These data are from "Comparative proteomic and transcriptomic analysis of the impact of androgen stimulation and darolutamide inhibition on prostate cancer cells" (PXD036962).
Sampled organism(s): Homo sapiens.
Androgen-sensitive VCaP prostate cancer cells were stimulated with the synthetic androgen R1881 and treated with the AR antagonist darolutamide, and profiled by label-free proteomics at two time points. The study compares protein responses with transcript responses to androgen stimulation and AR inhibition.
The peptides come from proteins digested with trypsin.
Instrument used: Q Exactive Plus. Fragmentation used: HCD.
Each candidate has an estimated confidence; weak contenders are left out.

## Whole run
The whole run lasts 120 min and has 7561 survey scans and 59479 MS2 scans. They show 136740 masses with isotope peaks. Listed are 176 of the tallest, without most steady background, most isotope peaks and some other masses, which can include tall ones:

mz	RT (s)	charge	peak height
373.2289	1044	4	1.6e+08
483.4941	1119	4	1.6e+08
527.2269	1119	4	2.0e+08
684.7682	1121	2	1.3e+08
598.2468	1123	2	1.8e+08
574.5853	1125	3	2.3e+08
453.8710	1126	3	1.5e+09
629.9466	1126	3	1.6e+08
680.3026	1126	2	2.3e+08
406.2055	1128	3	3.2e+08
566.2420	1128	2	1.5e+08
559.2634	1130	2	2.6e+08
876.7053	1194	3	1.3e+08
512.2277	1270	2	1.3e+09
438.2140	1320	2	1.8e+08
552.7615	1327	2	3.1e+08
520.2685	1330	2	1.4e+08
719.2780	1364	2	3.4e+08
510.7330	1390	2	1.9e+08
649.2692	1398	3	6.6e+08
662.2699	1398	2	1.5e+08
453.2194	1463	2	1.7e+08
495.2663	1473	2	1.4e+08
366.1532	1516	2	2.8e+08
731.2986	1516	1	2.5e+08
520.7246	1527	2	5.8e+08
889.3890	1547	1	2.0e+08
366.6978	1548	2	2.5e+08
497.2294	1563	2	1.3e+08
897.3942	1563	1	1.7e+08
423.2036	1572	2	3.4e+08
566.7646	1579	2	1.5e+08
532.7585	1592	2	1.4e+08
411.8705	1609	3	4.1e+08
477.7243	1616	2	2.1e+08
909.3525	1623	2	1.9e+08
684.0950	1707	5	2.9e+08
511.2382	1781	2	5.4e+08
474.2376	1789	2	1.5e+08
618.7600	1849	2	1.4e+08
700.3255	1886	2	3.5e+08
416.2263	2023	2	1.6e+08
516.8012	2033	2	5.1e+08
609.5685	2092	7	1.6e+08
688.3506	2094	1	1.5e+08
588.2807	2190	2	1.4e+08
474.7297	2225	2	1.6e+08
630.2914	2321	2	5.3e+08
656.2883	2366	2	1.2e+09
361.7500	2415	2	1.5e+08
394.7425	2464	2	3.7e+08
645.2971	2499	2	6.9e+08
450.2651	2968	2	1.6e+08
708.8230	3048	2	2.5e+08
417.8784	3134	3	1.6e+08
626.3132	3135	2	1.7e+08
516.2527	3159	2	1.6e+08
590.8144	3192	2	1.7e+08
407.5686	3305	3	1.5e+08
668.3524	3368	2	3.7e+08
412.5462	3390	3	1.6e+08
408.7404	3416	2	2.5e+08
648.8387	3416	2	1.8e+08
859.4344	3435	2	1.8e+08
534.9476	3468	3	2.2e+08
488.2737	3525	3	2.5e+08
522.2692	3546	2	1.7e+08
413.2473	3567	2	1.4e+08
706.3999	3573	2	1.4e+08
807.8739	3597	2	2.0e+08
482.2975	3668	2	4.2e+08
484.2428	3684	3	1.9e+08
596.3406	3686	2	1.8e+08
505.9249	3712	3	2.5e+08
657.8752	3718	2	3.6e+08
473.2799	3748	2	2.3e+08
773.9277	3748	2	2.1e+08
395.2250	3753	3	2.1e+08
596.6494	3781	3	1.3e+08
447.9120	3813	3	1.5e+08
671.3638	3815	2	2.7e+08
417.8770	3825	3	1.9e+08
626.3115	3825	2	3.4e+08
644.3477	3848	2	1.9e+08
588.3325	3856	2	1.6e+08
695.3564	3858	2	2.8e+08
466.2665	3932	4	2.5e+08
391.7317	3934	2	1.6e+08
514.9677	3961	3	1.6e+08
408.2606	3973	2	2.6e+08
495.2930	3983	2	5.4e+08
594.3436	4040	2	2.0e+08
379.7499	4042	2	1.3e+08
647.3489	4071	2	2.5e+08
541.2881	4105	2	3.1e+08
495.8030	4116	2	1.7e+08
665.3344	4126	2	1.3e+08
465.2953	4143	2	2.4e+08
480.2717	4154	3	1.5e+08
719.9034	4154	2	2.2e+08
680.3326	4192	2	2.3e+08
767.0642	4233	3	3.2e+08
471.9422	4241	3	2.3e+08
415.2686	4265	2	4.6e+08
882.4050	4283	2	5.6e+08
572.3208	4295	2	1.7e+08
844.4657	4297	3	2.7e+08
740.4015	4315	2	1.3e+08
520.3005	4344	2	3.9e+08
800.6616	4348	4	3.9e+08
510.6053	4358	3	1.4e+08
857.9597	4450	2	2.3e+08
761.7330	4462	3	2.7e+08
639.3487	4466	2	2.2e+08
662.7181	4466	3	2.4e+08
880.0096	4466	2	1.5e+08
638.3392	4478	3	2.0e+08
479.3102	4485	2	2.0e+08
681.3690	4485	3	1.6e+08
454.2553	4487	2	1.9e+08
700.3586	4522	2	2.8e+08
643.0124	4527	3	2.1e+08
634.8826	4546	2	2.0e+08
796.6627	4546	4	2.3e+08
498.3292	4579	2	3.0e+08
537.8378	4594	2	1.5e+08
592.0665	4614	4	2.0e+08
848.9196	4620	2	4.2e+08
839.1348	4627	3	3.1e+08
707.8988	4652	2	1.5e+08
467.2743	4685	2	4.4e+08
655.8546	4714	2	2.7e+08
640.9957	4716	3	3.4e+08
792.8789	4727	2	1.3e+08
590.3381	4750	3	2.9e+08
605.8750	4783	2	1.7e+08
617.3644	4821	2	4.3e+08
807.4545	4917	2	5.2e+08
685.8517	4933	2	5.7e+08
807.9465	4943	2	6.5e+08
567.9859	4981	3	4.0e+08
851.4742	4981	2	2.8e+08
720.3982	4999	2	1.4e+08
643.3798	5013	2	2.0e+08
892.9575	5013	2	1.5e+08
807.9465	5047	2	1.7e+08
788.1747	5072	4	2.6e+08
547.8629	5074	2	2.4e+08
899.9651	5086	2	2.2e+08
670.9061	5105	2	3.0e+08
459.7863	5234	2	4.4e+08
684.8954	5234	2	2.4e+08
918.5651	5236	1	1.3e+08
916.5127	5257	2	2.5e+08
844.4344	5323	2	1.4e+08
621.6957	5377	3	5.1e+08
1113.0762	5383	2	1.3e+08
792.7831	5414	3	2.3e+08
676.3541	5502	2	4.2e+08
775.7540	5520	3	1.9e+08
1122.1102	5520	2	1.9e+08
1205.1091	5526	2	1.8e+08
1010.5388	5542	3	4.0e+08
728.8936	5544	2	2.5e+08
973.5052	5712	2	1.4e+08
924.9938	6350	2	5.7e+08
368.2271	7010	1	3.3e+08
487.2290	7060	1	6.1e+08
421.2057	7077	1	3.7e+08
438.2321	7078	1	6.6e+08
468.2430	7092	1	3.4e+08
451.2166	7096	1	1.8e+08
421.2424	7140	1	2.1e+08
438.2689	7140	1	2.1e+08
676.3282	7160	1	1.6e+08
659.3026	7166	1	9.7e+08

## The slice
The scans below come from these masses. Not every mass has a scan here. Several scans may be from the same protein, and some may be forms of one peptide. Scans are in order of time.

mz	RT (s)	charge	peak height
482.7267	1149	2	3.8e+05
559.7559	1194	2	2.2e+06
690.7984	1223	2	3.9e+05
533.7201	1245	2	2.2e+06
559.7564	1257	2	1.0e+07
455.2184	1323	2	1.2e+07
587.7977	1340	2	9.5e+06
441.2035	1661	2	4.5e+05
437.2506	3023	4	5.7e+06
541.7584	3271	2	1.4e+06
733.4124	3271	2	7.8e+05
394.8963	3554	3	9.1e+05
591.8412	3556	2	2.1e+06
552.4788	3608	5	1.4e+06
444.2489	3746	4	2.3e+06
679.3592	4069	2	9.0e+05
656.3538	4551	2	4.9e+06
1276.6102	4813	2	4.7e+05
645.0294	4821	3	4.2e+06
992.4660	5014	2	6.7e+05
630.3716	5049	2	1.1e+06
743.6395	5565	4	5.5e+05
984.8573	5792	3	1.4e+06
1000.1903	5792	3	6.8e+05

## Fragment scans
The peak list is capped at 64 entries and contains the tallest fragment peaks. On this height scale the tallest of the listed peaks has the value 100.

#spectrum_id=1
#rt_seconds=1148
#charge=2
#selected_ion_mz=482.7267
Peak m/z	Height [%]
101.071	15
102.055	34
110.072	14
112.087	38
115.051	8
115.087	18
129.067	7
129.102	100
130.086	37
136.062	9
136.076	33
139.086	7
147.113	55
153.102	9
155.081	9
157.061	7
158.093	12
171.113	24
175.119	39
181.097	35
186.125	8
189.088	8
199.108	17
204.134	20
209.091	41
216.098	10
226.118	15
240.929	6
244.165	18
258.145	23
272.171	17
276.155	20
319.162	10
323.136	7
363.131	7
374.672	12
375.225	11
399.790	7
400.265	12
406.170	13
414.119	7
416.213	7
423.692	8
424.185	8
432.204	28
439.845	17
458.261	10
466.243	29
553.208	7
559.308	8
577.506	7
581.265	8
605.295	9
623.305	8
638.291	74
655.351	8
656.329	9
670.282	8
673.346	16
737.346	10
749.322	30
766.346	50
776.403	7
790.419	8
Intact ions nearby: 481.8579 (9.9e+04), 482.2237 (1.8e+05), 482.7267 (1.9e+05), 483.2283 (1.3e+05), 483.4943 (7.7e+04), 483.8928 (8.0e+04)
Peptide: TPQGDYQR
Estimated confidence: 0.99
Not ruled out: nothing close
Protein: PR domain zinc finger protein 10 (PRDM10, Q9NQV6)
Fragment matches:
  101.071 immonium Q
  112.087 immonium R-NH3
  136.076 immonium Y
  158.093 y1-NH3
  171.113 a2
  175.119 y1
  181.097 b2-H2O
  199.108 b2
  374.672 y6-H2O++
  423.692 y7-NH3++
  432.204 y7++
  466.243 y3
  581.265 y4
  638.291 y5
  749.322 y6-NH3
  766.346 y6

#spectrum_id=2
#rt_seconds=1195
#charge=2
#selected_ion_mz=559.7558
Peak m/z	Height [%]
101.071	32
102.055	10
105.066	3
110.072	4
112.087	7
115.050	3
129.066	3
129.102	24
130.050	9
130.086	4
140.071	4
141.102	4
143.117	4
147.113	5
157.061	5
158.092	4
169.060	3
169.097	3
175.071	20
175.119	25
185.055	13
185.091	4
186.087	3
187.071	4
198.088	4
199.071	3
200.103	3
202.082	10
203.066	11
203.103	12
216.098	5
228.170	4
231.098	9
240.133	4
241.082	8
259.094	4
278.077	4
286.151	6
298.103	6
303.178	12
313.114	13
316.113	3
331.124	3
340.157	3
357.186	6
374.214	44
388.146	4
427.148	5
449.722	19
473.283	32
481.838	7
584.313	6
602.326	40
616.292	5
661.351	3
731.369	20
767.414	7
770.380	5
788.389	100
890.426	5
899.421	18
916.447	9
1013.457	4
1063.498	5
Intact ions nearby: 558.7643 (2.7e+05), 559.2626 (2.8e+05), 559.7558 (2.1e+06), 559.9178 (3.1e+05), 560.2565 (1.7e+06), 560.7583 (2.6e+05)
Peptide: N[Deamidated]SQGEEVAQR
Estimated confidence: 0.99
Not ruled out: nothing close
Protein: Lamin-B1 (LMNB1, P20700)
Fragment matches:
  101.071 immonium Q
  102.055 immonium E
  112.087 immonium R-NH3
  158.092 y1-NH3
  169.060 int. GE-H2O
  175.071 a2
  175.119 y1
  185.055 b2-H2O
  186.087 int. QG
  187.071 int. GE
  198.088 int. SQ-H2O
  200.103 int. AQ
  203.066 b2
  216.098 int. SQ
  231.098 int. EE-CO
  241.082 int. EE-H2O
  259.094 int. EE
  286.151 y2-NH3
  298.103 int. GEE-H2O
  303.178 y2
  313.114 b3-H2O
  316.113 int. GEE
  331.124 b3
  357.186 y3-NH3
  374.214 y3
  388.146 b4
  449.722 y8-H2O++
  473.283 y4
  584.313 y5-H2O
  602.326 y5
  731.369 y6
  770.380 y7-H2O
  788.389 y7
  899.421 y8-NH3
  916.447 y8

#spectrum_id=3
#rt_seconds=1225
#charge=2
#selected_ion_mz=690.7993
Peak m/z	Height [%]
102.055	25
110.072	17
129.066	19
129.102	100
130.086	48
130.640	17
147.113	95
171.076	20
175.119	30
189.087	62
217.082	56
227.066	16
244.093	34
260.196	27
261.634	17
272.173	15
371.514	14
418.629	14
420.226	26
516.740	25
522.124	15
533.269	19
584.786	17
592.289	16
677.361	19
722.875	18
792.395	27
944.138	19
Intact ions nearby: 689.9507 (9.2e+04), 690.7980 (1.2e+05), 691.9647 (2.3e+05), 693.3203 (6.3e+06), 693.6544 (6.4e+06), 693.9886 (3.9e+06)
Peptide: SEDQEDKEC[Carbamidomethyl]LK
Estimated confidence: 0.99
Not ruled out: nothing close
Protein: Son of sevenless homolog 1 (SOS1, Q07889)
Fragment matches:
  102.055 immonium E
  129.102 y1-H2O
  130.086 y1-NH3
  147.113 y1
  189.087 a2
  217.082 b2
  244.093 int. DQ
  260.196 y2
  420.226 y3
  516.740 y8-NH3++
  677.361 y5
  792.395 y6

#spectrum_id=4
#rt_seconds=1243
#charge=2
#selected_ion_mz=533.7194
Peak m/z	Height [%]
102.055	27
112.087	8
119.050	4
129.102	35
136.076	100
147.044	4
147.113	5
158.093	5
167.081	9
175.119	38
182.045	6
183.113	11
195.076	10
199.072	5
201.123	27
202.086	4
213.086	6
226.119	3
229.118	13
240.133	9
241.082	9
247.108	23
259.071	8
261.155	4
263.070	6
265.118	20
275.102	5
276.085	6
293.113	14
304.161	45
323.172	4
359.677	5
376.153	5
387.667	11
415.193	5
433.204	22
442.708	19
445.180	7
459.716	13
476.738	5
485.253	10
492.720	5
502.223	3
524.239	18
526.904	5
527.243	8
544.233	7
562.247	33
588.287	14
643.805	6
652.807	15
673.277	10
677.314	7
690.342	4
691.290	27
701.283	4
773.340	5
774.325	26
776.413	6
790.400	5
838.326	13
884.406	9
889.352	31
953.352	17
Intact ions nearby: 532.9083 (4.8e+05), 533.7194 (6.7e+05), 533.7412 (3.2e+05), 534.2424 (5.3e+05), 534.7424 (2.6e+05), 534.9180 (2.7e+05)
Peptide: LDM[Oxidation]EEEER
Estimated confidence: 0.99
Not ruled out: nothing close
Protein: Kinesin-like protein KIF3A (KIF3A, Q9Y496)
Fragment matches:
  102.055 immonium E
  112.087 immonium R-NH3
  158.093 y1-NH3
  175.119 y1
  201.123 a2
  229.118 b2
  304.161 y2
  376.153 b3
  415.193 y3-H2O
  433.204 y3
  544.233 y4-H2O
  562.247 y4
  673.277 y5-H2O
  691.290 y5
  774.325 y6-CH4SO
  838.326 y6
  889.352 y7-CH4SO
  953.352 y7

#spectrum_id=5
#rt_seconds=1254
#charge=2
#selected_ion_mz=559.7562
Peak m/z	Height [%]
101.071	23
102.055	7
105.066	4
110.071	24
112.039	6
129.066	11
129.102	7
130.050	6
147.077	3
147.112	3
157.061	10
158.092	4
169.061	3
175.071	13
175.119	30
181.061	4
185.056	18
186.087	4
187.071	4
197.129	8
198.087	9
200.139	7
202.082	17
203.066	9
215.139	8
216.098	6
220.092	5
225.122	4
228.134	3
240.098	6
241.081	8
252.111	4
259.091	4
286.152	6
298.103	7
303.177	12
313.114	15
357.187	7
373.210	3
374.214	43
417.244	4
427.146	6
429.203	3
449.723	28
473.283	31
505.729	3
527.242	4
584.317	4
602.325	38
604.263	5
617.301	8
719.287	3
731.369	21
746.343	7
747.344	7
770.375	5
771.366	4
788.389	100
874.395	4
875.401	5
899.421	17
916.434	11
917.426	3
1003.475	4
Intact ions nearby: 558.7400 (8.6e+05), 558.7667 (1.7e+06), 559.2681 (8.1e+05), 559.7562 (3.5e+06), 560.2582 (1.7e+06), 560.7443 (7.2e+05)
Same precursor as scan 2. Recurring here: scan 2's b2, y1, y2, y3, y4, y5, y6 and y7.
Peptide: N[Deamidated]SQGEEVAQR
Estimated confidence: 0.98
Not ruled out: nothing close
Protein: Lamin-B1 (LMNB1, P20700)
Fragment matches:
  101.071 immonium Q
  102.055 immonium E
  158.092 y1-NH3
  169.061 int. GE-H2O
  175.071 a2
  175.119 y1
  185.056 b2-H2O
  186.087 int. QG
  187.071 int. GE
  198.087 int. SQ-H2O
  203.066 b2
  216.098 int. SQ
  241.081 int. EE-H2O
  259.091 int. EE
  286.152 y2-NH3
  303.177 y2
  313.114 b3-H2O
  357.187 y3-NH3
  374.214 y3
  449.723 y8-H2O++
  473.283 y4
  584.317 y5-H2O
  602.325 y5
  731.369 y6
  770.375 y7-H2O
  771.366 y7-NH3
  788.389 y7
  899.421 y8-NH3
  1003.475 y9

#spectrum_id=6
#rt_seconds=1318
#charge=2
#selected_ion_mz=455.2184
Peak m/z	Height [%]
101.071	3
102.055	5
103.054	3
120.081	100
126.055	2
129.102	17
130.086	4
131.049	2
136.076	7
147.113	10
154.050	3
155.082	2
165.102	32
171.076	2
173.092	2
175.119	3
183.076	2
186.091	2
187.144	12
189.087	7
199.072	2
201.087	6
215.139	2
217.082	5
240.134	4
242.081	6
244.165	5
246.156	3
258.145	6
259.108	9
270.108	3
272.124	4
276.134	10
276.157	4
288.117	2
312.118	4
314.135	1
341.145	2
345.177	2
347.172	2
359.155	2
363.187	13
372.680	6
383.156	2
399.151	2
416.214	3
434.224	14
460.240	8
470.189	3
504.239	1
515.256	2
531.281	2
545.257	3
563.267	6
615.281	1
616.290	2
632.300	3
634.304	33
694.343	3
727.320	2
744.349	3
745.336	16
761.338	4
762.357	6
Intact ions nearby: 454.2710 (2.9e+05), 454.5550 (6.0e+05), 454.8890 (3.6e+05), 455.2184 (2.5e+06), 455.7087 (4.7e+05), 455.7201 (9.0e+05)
Peptide: FQAEASEK
Estimated confidence: 0.99
Not ruled out: nothing close
Protein: Melanoma-associated antigen D2 (MAGED2, Q9UNF1)
Fragment matches:
  101.071 immonium Q
  102.055 immonium E
  120.081 immonium F
  129.102 y1-H2O
  130.086 y1-NH3
  147.113 y1
  173.092 int. AE-CO
  183.076 int. AE-H2O
  189.087 int. SE-CO
  199.072 int. SE-H2O
  201.087 int. AE
  217.082 int. SE
  258.145 y2-H2O
  259.108 b2-NH3
  270.108 int. EAS-H2O
  272.124 int. AEA
  276.134 b2
  276.157 y2
  288.117 int. EAS
  345.177 y3-H2O
  347.172 b3
  359.155 int. AEAS
  363.187 y3
  372.680 y7-H2O++
  416.214 y4-H2O
  434.224 y4
  545.257 y5-H2O
  563.267 y5
  616.290 y6-H2O
  634.304 y6
  744.349 y7-H2O
  745.336 y7-NH3
  762.357 y7

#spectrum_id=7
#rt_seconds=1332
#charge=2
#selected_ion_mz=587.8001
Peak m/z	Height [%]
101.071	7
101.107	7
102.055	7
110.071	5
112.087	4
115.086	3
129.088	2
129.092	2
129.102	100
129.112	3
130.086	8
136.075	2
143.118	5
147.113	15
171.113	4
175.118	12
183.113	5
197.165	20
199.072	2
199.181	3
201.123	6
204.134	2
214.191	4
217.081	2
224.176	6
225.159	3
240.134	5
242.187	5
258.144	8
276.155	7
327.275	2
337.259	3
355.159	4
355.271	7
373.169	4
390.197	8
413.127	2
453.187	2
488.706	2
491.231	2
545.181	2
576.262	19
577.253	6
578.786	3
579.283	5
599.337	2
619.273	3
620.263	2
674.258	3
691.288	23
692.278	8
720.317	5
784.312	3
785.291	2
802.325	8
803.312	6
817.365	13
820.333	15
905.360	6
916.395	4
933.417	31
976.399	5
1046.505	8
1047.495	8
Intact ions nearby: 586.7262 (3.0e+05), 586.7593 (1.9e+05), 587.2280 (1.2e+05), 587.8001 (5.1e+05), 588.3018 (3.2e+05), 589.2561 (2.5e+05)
Peptide: KIIEN[Deamidated]GENEK
Estimated confidence: 0.99
Not ruled out: nothing close
Protein: Oligoribonuclease, mitochondrial (REXO2, Q9Y3B8)
Fragment matches:
  101.107 a1
  102.055 immonium E
  129.102 y1-H2O
  130.086 y1-NH3
  147.113 y1
  214.191 a2
  224.176 b2-H2O
  225.159 b2-NH3
  242.187 b2
  258.144 y2-H2O
  276.155 y2
  327.275 a3
  337.259 b3-H2O
  355.271 b3
  373.169 y3-NH3
  390.197 y3
  576.262 y5
  579.283 parent-NH3++
  599.337 b5
  674.258 y6-NH3
  691.288 y6
  802.325 y7-H2O
  803.312 y7-NH3
  820.333 y7
  916.395 y8-NH3
  933.417 y8
  1046.505 y9

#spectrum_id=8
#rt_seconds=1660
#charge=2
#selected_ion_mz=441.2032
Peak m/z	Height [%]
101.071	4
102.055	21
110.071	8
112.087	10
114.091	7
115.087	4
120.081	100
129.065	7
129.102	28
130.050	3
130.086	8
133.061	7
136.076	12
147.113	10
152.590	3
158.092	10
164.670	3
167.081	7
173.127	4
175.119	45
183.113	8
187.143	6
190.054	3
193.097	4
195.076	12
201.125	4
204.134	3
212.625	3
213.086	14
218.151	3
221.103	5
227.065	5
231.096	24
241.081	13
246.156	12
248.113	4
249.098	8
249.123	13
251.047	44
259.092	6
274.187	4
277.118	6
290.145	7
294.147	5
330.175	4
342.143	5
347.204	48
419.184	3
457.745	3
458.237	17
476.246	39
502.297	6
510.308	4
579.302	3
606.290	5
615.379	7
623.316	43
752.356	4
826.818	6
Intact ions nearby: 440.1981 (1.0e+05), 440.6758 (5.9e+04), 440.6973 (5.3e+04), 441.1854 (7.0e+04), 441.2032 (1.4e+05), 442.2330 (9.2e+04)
Peptide: EEFETAR
Estimated confidence: 0.99
Not ruled out: nothing close
Protein: Nesprin-1 (SYNE1, Q8NF91)
Fragment matches:
  102.055 a1
  112.087 immonium R-NH3
  120.081 immonium F
  158.092 y1-NH3
  175.119 y1
  231.096 a2
  241.081 b2-H2O
  246.156 y2
  249.123 int. EF-CO
  259.092 b2
  277.118 int. EF
  330.175 y3-NH3
  347.204 y3
  458.237 y4-H2O
  476.246 y4
  606.290 y5-NH3
  623.316 y5
  752.356 y6

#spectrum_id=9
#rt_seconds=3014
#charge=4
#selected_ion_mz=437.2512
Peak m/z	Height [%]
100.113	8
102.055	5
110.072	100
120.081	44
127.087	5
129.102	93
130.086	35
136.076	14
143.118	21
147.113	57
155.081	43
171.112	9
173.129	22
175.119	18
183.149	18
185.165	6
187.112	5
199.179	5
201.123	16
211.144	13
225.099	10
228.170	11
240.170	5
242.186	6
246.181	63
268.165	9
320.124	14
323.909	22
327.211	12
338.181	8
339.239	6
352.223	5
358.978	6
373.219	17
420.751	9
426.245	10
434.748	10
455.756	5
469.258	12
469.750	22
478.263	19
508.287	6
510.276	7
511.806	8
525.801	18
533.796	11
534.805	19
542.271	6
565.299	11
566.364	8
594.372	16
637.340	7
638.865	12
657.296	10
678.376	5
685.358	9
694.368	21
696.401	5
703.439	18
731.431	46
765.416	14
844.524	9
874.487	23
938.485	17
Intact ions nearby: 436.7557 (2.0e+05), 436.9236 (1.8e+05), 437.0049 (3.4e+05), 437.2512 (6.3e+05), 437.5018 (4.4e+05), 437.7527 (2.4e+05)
Peptide: LGLRPGIHHSLFGDVK
Estimated confidence: 0.99
Not ruled out: nothing close
Protein: Melanoma-associated antigen D2 (MAGED2, Q9UNF1)
Fragment matches:
  110.072 immonium H
  120.081 immonium F
  129.102 y1-H2O
  130.086 y1-NH3
  143.118 a2
  147.113 y1
  171.112 b2
  228.170 y2-H2O
  246.181 y2
  268.165 int. PGI
  320.124 int. FGD
  327.211 int. GLR
  338.181 int. HSL
  525.801 b10-H2O++
  534.805 b10++
  565.299 y5
  594.372 b6
  678.376 y6
  765.416 y7
  844.524 b8

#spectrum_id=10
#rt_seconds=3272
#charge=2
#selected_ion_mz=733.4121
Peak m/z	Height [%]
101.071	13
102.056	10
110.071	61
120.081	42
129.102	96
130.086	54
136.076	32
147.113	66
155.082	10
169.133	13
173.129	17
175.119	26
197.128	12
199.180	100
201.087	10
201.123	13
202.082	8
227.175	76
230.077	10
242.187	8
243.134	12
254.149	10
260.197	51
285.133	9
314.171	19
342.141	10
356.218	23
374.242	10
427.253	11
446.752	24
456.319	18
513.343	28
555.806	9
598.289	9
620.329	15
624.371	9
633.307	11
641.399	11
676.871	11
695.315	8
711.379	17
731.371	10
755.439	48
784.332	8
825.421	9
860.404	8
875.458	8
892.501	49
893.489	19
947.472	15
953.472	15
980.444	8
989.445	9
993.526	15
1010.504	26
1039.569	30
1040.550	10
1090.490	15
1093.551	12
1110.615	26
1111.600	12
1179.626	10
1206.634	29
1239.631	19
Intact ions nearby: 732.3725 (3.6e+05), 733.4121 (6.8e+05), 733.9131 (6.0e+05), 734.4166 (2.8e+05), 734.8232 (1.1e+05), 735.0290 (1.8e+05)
Peptide: LLEAFHNQGPVIK
Estimated confidence: 0.99
Not ruled out: nothing close
Protein: Small ribosomal subunit protein uS7m (MRPS7, Q9Y2R9)
Fragment matches:
  101.071 immonium Q
  102.056 immonium E
  110.071 immonium H
  120.081 immonium F
  129.102 y1-H2O
  130.086 y1-NH3
  147.113 y1
  155.082 int. GP
  169.133 int. PV-CO
  197.128 int. PV
  199.180 a2
  201.087 int. EA
  227.175 b2
  242.187 y2-H2O
  243.134 int. LE
  254.149 int. GPV
  260.197 y2
  285.133 int. FH
  314.171 int. LEA
  356.218 b3
  427.253 b4
  446.752 y8++
  456.319 y4
  513.343 y5
  555.806 y10++
  620.329 y11++
  624.371 y6-NH3
  641.399 y6
  676.871 y12++
  711.379 b6
  755.439 y7
  825.421 b7
  892.501 y8
  953.472 b8
  1010.504 b9
  1039.569 y9
  1110.615 y10
  1206.634 b11
  1239.631 y11

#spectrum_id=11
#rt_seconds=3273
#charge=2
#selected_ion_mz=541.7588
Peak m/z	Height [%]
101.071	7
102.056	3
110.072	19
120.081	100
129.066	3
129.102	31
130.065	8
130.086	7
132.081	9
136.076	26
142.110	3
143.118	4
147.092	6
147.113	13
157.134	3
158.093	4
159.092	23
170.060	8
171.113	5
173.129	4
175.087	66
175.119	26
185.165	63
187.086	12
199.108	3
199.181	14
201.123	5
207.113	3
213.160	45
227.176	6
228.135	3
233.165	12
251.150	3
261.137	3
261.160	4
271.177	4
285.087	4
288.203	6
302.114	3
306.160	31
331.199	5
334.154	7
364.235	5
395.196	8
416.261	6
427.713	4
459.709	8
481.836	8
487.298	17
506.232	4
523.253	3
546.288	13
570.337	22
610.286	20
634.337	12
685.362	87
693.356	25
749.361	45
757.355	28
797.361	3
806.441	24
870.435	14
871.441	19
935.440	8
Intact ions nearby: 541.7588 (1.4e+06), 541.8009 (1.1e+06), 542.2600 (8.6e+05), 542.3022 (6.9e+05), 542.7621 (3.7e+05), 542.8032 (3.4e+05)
Peptide: FWDM[Oxidation]AQLR
Estimated confidence: 0.99
Not ruled out: nothing close
Protein: WD repeat-containing protein 55 (WDR55, Q9H6Y2)
Fragment matches:
  101.071 immonium Q
  120.081 immonium F
  158.093 y1-NH3
  159.092 immonium W
  175.119 y1
  271.177 y2-NH3
  288.203 y2
  306.160 a2
  334.154 b2
  416.261 y3
  459.709 y7-NH3++
  487.298 y4
  570.337 y5-CH4SO
  634.337 y5
  685.362 y6-CH4SO
  749.361 y6
  871.441 y7-CH4SO
  935.440 y7
Probably mixed in: VLIFSQM[Oxidation]TK, charge 2, m/z 541.80; its peaks: y1 147.113, b2 213.160, y3 395.196, y4 523.253, y5 610.286, y6 757.355, y7 870.435

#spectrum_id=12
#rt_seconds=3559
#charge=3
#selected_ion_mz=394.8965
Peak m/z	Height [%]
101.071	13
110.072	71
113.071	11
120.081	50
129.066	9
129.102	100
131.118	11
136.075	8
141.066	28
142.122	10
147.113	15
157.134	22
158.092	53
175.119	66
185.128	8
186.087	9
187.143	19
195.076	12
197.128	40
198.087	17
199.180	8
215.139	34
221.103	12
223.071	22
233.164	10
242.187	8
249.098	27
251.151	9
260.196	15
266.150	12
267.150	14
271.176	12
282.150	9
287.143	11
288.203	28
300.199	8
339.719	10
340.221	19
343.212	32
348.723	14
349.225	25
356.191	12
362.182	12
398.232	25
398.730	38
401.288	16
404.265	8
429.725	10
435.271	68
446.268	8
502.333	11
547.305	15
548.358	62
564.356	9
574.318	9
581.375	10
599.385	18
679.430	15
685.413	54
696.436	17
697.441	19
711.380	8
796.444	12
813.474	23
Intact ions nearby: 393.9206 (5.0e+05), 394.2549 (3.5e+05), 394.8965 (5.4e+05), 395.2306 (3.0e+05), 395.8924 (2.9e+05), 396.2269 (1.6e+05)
Peptide: NAALQHLFIR
Estimated confidence: 0.99
Not ruled out: nothing close
Protein: PR domain zinc finger protein 10 (PRDM10, Q9NQV6)
Fragment matches:
  101.071 immonium Q
  110.072 immonium H
  120.081 immonium F
  157.134 int. AL-CO
  158.092 a2
  175.119 y1
  185.128 int. AL
  186.087 b2
  251.151 int. HL
  271.176 y2-NH3
  288.203 y2
  343.212 y5++
  398.730 y6-NH3++
  435.271 y3
  548.358 y4
  685.413 y5
  796.444 y6-NH3
  813.474 y6
Probably mixed in: ELIKPPTILR, charge 3, m/z 393.92; its peaks: y3 401.288, y4 502.333, y5 599.385, y6 696.436

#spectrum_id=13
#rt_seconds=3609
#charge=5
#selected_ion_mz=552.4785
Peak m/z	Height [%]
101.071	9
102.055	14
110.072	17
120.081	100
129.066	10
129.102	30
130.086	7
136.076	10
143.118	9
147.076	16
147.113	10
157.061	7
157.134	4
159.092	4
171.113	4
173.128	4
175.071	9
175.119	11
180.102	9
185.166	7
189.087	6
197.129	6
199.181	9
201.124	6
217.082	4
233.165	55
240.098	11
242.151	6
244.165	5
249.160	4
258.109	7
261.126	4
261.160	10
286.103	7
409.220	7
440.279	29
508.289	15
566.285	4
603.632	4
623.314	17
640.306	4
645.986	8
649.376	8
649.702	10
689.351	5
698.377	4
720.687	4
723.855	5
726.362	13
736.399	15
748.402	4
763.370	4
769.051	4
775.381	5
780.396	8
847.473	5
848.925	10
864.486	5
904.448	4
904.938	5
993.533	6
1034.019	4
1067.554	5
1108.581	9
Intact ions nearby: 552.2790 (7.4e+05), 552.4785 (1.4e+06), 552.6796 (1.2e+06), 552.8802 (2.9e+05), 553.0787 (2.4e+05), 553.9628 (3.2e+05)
Peptide: FISSEQLQQHLNSHDEKLDVFSR picked at isotope +1
Estimated confidence: 0.95
Not ruled out: nothing close
Protein: PR domain zinc finger protein 10 (PRDM10, Q9NQV6)
Fragment matches:
  101.071 immonium Q
  102.055 immonium E
  110.072 immonium H
  120.081 immonium F
  147.076 int. SS-CO
  157.061 int. SS-H2O
  173.128 int. IS-CO
  175.071 int. SS
  175.119 y1
  189.087 int. SE-CO
  201.124 int. IS
  217.082 int. SE
  233.165 a2
  240.098 int. EQ-H2O
  242.151 int. QL
  258.109 int. EQ
  261.160 b2
  409.220 y3
  508.289 y4
  566.285 y14+++
  623.314 y5
  689.351 y17+++
  723.855 y12++
  736.399 y6
  780.396 y13++
  847.473 y7-NH3
  848.925 y14++
  864.486 y7
  904.448 y15-NH3++
  993.533 y8

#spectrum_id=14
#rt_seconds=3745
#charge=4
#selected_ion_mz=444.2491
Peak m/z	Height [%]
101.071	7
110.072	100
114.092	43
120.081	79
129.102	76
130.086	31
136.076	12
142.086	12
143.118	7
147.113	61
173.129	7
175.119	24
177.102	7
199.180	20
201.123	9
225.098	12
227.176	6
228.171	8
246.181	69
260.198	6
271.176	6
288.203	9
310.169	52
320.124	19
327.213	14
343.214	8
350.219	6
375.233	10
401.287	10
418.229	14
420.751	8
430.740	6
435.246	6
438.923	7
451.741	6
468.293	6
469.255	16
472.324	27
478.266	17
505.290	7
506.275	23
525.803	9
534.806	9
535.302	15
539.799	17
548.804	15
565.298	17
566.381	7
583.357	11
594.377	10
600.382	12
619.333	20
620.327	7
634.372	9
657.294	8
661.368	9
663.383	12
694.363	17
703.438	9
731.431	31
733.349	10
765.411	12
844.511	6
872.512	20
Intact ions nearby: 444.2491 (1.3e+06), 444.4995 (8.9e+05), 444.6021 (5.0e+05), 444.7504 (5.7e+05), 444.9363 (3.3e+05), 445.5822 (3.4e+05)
Compared with scan 9, the neutral mass is about 27.99 Da heavier. The peaks in common include scan 9's y1, y2, y5 and y7. Moved by the same mass, divided by the ion's charge: that scan's b8 to 872.512, b10++ to 548.804.
Peptide: [Formyl]-LGLRPGIHHSLFGDVK
Estimated confidence: 0.85
Not ruled out: nothing close
Protein: Melanoma-associated antigen D2 (MAGED2, Q9UNF1)
Fragment matches:
  110.072 immonium H
  114.092 a1
  120.081 immonium F
  129.102 y1-H2O
  130.086 y1-NH3
  142.086 b1
  147.113 y1
  173.129 int. SL-CO
  201.123 int. SL
  225.098 int. HS
  228.171 y2-H2O
  246.181 y2
  320.124 int. FGD
  327.213 int. GLR
  418.229 y4
  451.741 y8++
  468.293 b4
  505.290 b9++
  539.799 b10-H2O++
  548.804 b10++
  565.298 y5
  765.411 y7
  844.511 a8
  872.512 b8

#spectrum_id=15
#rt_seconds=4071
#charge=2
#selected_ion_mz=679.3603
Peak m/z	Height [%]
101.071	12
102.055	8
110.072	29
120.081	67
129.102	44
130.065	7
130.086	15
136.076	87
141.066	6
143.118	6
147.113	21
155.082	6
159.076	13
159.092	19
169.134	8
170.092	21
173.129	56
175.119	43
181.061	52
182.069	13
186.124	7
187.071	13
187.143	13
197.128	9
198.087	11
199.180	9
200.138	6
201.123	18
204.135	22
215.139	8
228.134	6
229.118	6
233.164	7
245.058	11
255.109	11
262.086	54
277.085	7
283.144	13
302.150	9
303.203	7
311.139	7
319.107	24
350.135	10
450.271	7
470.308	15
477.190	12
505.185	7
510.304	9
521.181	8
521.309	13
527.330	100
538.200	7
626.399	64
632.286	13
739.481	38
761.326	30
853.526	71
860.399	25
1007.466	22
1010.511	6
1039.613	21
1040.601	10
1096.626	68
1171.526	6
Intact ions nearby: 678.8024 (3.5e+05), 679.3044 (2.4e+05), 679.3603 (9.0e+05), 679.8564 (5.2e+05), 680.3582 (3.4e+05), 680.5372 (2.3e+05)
Peptide: NM[Oxidation]GWNLVGPVVR
Estimated confidence: 0.90
Not ruled out: nothing close
Protein: Glomulin (GLMN, Q92990)
Fragment matches:
  159.092 immonium W
  175.119 y1
  198.087 b2-CH4SO
  245.058 b2-NH3
  255.109 b3-CH4SO
  262.086 b2
  319.107 b3
  470.308 y4
  477.190 a4
  505.185 b4
  510.304 y5-NH3
  527.330 y5
  626.399 y6
  739.481 y7
  853.526 y8
  1039.613 y9
  1096.626 y10
Probably mixed in: GEYFVEMYYR, charge 2, m/z 678.80; its peaks: b2 187.071, b3 350.135, y4 632.286, y5 761.326, y6 860.399, y7 1007.466

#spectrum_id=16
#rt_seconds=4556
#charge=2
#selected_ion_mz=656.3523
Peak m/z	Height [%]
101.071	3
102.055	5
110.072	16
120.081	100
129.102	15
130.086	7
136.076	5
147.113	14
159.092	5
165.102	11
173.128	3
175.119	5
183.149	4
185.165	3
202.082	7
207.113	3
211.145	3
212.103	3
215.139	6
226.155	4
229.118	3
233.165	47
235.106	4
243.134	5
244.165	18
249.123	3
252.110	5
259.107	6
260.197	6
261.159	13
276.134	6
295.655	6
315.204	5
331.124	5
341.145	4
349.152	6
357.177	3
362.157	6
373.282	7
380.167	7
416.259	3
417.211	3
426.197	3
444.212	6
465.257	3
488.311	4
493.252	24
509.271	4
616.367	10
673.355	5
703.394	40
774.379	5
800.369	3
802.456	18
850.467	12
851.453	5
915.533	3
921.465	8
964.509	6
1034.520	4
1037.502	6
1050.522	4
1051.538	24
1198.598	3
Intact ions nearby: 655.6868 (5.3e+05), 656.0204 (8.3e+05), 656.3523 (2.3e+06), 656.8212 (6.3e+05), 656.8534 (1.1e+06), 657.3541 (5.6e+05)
Peptide: LFSNFSGADLLK
Estimated confidence: 0.99
Not ruled out: nothing close
Protein: Upstream-binding protein 1 (UBP1, Q9NZI7)
Fragment matches:
  120.081 immonium F
  129.102 y1-H2O
  130.086 y1-NH3
  147.113 y1
  202.082 int. SN
  207.113 int. FS-CO
  229.118 int. DL
  233.165 a2
  235.106 int. FS
  260.197 y2
  261.159 b2
  331.124 int. SGAD
  349.152 int. FSN
  357.177 int. GADL
  373.282 y3
  488.311 y4
  616.367 y6
  703.394 y7
  850.467 y8
  964.509 y9
  1034.520 y10-NH3
  1051.538 y10

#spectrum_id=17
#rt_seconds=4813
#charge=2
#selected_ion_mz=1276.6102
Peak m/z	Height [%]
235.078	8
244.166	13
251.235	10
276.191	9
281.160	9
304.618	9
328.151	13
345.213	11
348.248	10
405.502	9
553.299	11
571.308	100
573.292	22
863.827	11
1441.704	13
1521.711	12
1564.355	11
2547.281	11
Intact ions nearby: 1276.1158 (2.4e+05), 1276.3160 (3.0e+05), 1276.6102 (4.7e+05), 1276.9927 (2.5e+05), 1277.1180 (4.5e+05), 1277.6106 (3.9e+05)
Peptide: DSSSM[Oxidation]MQTLLTVTQN[Deamidated]VEVPETPK
Estimated confidence: 0.30
Not ruled out: DSSSM[Oxidation]MQ[Deamidated]TLLTVTQNVEVPETPK - 0.10; DSSSM[Oxidation]MQTLLTVTQ[Deamidated]NVEVPETPK - 0.10; DSSSMM[Oxidation]QTLLTVTQNVEVPETPK picked at isotope +1 - 0.05
Protein: Melanoma-associated antigen D2 (MAGED2, Q9UNF1), if the peptide is right
Fragment matches, taking the likeliest candidate:
  244.166 y2
  328.151 int. PET
  345.213 y3
  553.299 y5-H2O
  571.308 y5
  1521.711 b14-H2O

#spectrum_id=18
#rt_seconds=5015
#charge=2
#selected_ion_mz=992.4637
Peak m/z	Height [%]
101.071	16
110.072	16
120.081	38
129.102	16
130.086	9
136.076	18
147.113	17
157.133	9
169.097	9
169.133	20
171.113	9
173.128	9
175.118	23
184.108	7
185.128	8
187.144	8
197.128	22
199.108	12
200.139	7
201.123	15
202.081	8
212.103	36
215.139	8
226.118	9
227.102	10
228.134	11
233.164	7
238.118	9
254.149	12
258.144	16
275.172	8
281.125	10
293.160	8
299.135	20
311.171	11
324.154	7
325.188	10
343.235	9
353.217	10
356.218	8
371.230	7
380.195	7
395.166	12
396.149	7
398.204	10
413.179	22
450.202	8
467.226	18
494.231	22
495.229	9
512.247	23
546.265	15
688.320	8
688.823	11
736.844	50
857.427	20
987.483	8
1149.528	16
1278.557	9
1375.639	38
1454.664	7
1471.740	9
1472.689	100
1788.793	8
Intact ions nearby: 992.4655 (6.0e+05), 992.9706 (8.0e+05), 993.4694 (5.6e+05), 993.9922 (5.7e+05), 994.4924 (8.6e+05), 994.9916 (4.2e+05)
Peptide: VPNSNPPEYEFFW[Dioxidation]GLR
Estimated confidence: 0.85
Not ruled out: nothing close
Protein: Melanoma-associated antigen D2 (MAGED2, Q9UNF1)
Fragment matches:
  120.081 immonium F
  136.076 immonium Y
  169.133 a2
  171.113 int. GL
  175.118 y1
  184.108 int. PN-CO
  197.128 b2
  199.108 int. PE-CO
  202.081 int. NS
  212.103 int. PN
  227.102 int. PE
  281.125 int. PNS-H2O
  293.160 b3-H2O
  299.135 int. PNS
  311.171 b3
  324.154 int. PPE
  380.195 b4-H2O
  398.204 b4
  413.179 int. PNSN
  494.231 b5-H2O
  495.229 b5-NH3
  512.247 b5
  546.265 y4-NH3
  688.320 y10++
  688.823 y10++ M+1
  736.844 y11++
  857.427 y6
  1149.528 y8
  1278.557 y9
  1375.639 y10
  1454.664 y11-H2O
  1472.689 y11

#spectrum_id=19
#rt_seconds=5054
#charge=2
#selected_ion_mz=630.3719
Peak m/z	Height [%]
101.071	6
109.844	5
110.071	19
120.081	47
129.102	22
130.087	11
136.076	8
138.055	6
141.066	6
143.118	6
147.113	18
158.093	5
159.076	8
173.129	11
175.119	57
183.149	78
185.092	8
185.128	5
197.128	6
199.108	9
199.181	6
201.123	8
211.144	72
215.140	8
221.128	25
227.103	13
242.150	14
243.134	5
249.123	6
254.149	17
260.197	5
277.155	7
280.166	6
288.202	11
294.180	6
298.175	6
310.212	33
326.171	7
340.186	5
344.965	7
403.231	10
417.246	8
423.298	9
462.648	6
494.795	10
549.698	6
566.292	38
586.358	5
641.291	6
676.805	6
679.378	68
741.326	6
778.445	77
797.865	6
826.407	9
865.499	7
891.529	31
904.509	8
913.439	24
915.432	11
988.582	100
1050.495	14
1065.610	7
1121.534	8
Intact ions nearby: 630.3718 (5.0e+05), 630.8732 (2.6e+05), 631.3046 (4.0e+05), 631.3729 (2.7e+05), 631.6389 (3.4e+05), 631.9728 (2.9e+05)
Peptide: ASLPLVLYIDR
Estimated confidence: 0.99
Not ruled out: nothing close
Protein: PR domain zinc finger protein 10 (PRDM10, Q9NQV6)
Fragment matches:
  136.076 immonium Y
  141.066 b2-H2O
  158.093 y1-NH3
  159.076 b2
  175.119 y1
  183.149 int. LP-CO
  211.144 int. LP
  254.149 b3-H2O
  277.155 int. LY
  310.212 int. PLV
  403.231 y3
  423.298 int. LPLV
  494.795 y8++
  566.292 y4
  586.358 int. PLVLY
  679.378 y5
  778.445 y6
  891.529 y7
  988.582 y8
Probably mixed in: LSPLEAC[Carbamidomethyl]AHSFFDELR, charge 3, m/z 631.30; its peaks: b2 201.123, y2 288.202, b3 298.175, y3 417.246, y6 826.407, y7 913.439, y8 1050.495, y9 1121.534

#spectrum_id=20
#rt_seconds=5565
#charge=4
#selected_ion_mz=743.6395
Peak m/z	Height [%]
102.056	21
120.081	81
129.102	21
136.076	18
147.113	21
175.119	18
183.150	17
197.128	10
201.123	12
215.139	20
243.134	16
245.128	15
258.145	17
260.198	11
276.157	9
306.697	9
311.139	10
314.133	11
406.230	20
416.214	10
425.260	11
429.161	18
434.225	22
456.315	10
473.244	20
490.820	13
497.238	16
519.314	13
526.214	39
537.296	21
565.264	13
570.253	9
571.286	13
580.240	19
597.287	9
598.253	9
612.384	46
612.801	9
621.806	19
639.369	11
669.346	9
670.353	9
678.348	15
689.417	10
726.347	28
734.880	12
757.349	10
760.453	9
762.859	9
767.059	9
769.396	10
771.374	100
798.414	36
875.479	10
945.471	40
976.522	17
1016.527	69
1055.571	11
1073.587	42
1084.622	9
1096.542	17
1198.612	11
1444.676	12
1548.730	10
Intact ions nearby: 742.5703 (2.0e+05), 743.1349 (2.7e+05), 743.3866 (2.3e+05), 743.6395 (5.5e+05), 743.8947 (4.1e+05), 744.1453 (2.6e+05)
Peptide: EIDKN[Deamidated]DHLYILLSTLEPTDAGILGTTK
Estimated confidence: 0.90
Not ruled out: nothing close
Protein: Melanoma-associated antigen D2 (MAGED2, Q9UNF1)
Fragment matches:
  102.056 a1
  129.102 y1-H2O
  136.076 immonium Y
  147.113 y1
  215.139 a2
  243.134 b2
  314.133 int. PTD
  406.230 y4
  519.314 y5
  537.296 y11++
  565.264 b9++
  612.801 b10-H2O++
  621.806 b10++
  669.346 b11-H2O++
  678.348 b11++
  689.417 y7
  734.880 b12++
  760.453 y8
  769.396 b13-H2O++
  875.479 y9
  976.522 y10
  1055.571 y11-H2O
  1073.587 y11

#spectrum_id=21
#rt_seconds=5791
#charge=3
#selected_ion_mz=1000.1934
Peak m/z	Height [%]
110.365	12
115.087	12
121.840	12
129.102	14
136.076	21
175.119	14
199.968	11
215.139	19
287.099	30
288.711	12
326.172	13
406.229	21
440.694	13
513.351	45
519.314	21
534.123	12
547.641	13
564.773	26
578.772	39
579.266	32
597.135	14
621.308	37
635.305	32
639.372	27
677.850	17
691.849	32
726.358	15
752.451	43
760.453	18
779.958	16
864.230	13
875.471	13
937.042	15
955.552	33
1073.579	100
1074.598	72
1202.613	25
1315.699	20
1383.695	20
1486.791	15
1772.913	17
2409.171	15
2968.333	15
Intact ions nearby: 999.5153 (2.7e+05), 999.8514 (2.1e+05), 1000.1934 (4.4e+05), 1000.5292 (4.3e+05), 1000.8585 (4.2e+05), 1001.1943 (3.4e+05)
Peptide: not identified

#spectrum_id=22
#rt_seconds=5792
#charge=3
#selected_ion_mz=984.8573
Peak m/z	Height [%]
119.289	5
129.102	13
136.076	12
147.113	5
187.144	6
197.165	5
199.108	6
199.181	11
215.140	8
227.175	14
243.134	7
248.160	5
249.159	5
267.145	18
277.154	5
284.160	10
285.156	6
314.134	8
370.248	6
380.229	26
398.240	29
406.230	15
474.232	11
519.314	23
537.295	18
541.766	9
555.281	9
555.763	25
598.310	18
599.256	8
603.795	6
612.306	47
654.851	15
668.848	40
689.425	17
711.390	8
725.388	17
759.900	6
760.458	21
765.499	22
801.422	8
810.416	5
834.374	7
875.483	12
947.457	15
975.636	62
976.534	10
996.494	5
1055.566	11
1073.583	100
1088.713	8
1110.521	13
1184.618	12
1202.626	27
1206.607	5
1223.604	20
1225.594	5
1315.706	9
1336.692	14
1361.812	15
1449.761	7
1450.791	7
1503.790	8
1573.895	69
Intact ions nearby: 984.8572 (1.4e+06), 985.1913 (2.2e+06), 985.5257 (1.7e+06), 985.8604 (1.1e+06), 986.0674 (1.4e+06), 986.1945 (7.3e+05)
Peptide: EID[Dehydrated]KNDHLYILLSTLEPTDAGILGTTK
Estimated confidence: 0.40
Not ruled out: EIDKND[Dehydrated]HLYILLSTLEPTDAGILGTTK - 0.40
The peaks do not settle the modification site.
Protein: Melanoma-associated antigen D2 (MAGED2, Q9UNF1)
Fragment matches, taking the likeliest candidate:
  129.102 y1-H2O
  136.076 immonium Y
  147.113 y1
  199.108 int. PT
  199.181 int. IL-CO
  215.140 a2
  227.175 int. IL
  243.134 b2
  248.160 y2
  249.159 int. LY-CO
  277.154 int. LY
  314.134 int. PTD
  406.230 y4
  474.232 b8++
  519.314 y5
  537.295 y11++
  555.763 b9++
  603.795 b10-NH3++
  612.306 b10++
  668.848 b11++
  689.425 y7
  725.388 b12++
  759.900 b13-H2O++
  760.458 y8
  834.374 b7
  875.483 y9
  947.457 b8
  976.534 y10
  1055.566 y11-H2O
  1073.583 y11
  1110.521 b9
  1184.618 y12-H2O
  1202.626 y12
  1223.604 b10
  1315.706 y13
  1336.692 b11
  1449.761 b12
  1503.790 y15

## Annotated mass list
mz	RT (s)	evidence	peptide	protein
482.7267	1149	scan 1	TPQGDYQR	PRDM10
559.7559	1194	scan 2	N[Deamidated]SQGEEVAQR	LMNB1
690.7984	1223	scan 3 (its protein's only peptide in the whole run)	SEDQEDKEC[Carbamidomethyl]LK	SOS1 (rests on one peptide)
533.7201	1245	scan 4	LDM[Oxidation]EEEER	KIF3A
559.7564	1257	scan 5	N[Deamidated]SQGEEVAQR	LMNB1
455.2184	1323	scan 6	FQAEASEK	MAGED2
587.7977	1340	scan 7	KIIEN[Deamidated]GENEK	REXO2
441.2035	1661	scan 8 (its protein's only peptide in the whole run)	EEFETAR	SYNE1 (rests on one peptide)
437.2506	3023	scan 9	LGLRPGIHHSLFGDVK	MAGED2
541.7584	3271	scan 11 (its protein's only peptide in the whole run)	FWDM[Oxidation]AQLR	WDR55 (rests on one peptide)
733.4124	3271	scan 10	LLEAFHNQGPVIK	MRPS7
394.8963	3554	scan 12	NAALQHLFIR	PRDM10
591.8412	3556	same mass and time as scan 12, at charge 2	NAALQHLFIR	PRDM10
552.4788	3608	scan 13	FISSEQLQQHLNSHDEKLDVFSR picked at isotope +1	PRDM10
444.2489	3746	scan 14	[Formyl]-LGLRPGIHHSLFGDVK	MAGED2
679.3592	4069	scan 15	NM[Oxidation]GWNLVGPVVR	GLMN
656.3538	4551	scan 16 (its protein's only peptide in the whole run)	LFSNFSGADLLK	UBP1 (rests on one peptide)
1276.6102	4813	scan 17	DSSSM[Oxidation]MQTLLTVTQN[Deamidated]VEVPETPK (only a guess)	MAGED2, if the peptide is right
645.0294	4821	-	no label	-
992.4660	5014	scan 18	VPNSNPPEYEFFW[Dioxidation]GLR	MAGED2
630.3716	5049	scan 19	ASLPLVLYIDR	PRDM10
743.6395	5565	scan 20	EIDKN[Deamidated]DHLYILLSTLEPTDAGILGTTK	MAGED2
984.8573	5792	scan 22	EID[Dehydrated]KNDHLYILLSTLEPTDAGILGTTK (site uncertain)	MAGED2
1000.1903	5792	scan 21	no label	-

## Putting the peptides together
- Scans 1, 12, 13 and 19: 4 peptides of PR domain zinc finger protein 10 (PRDM10, Q9NQV6). These scans cover residues 206-216, 364-386, 515-524 and 916-923 of its 1147 residues.
- Scans 6, 9, 14, 18, 20 and 22: 4 peptides of Melanoma-associated antigen D2 (MAGED2, Q9UNF1). These scans cover residues 14-21, 338-364, 398-413 and 431-446 of its 606 residues. Scan 17 may belong here too.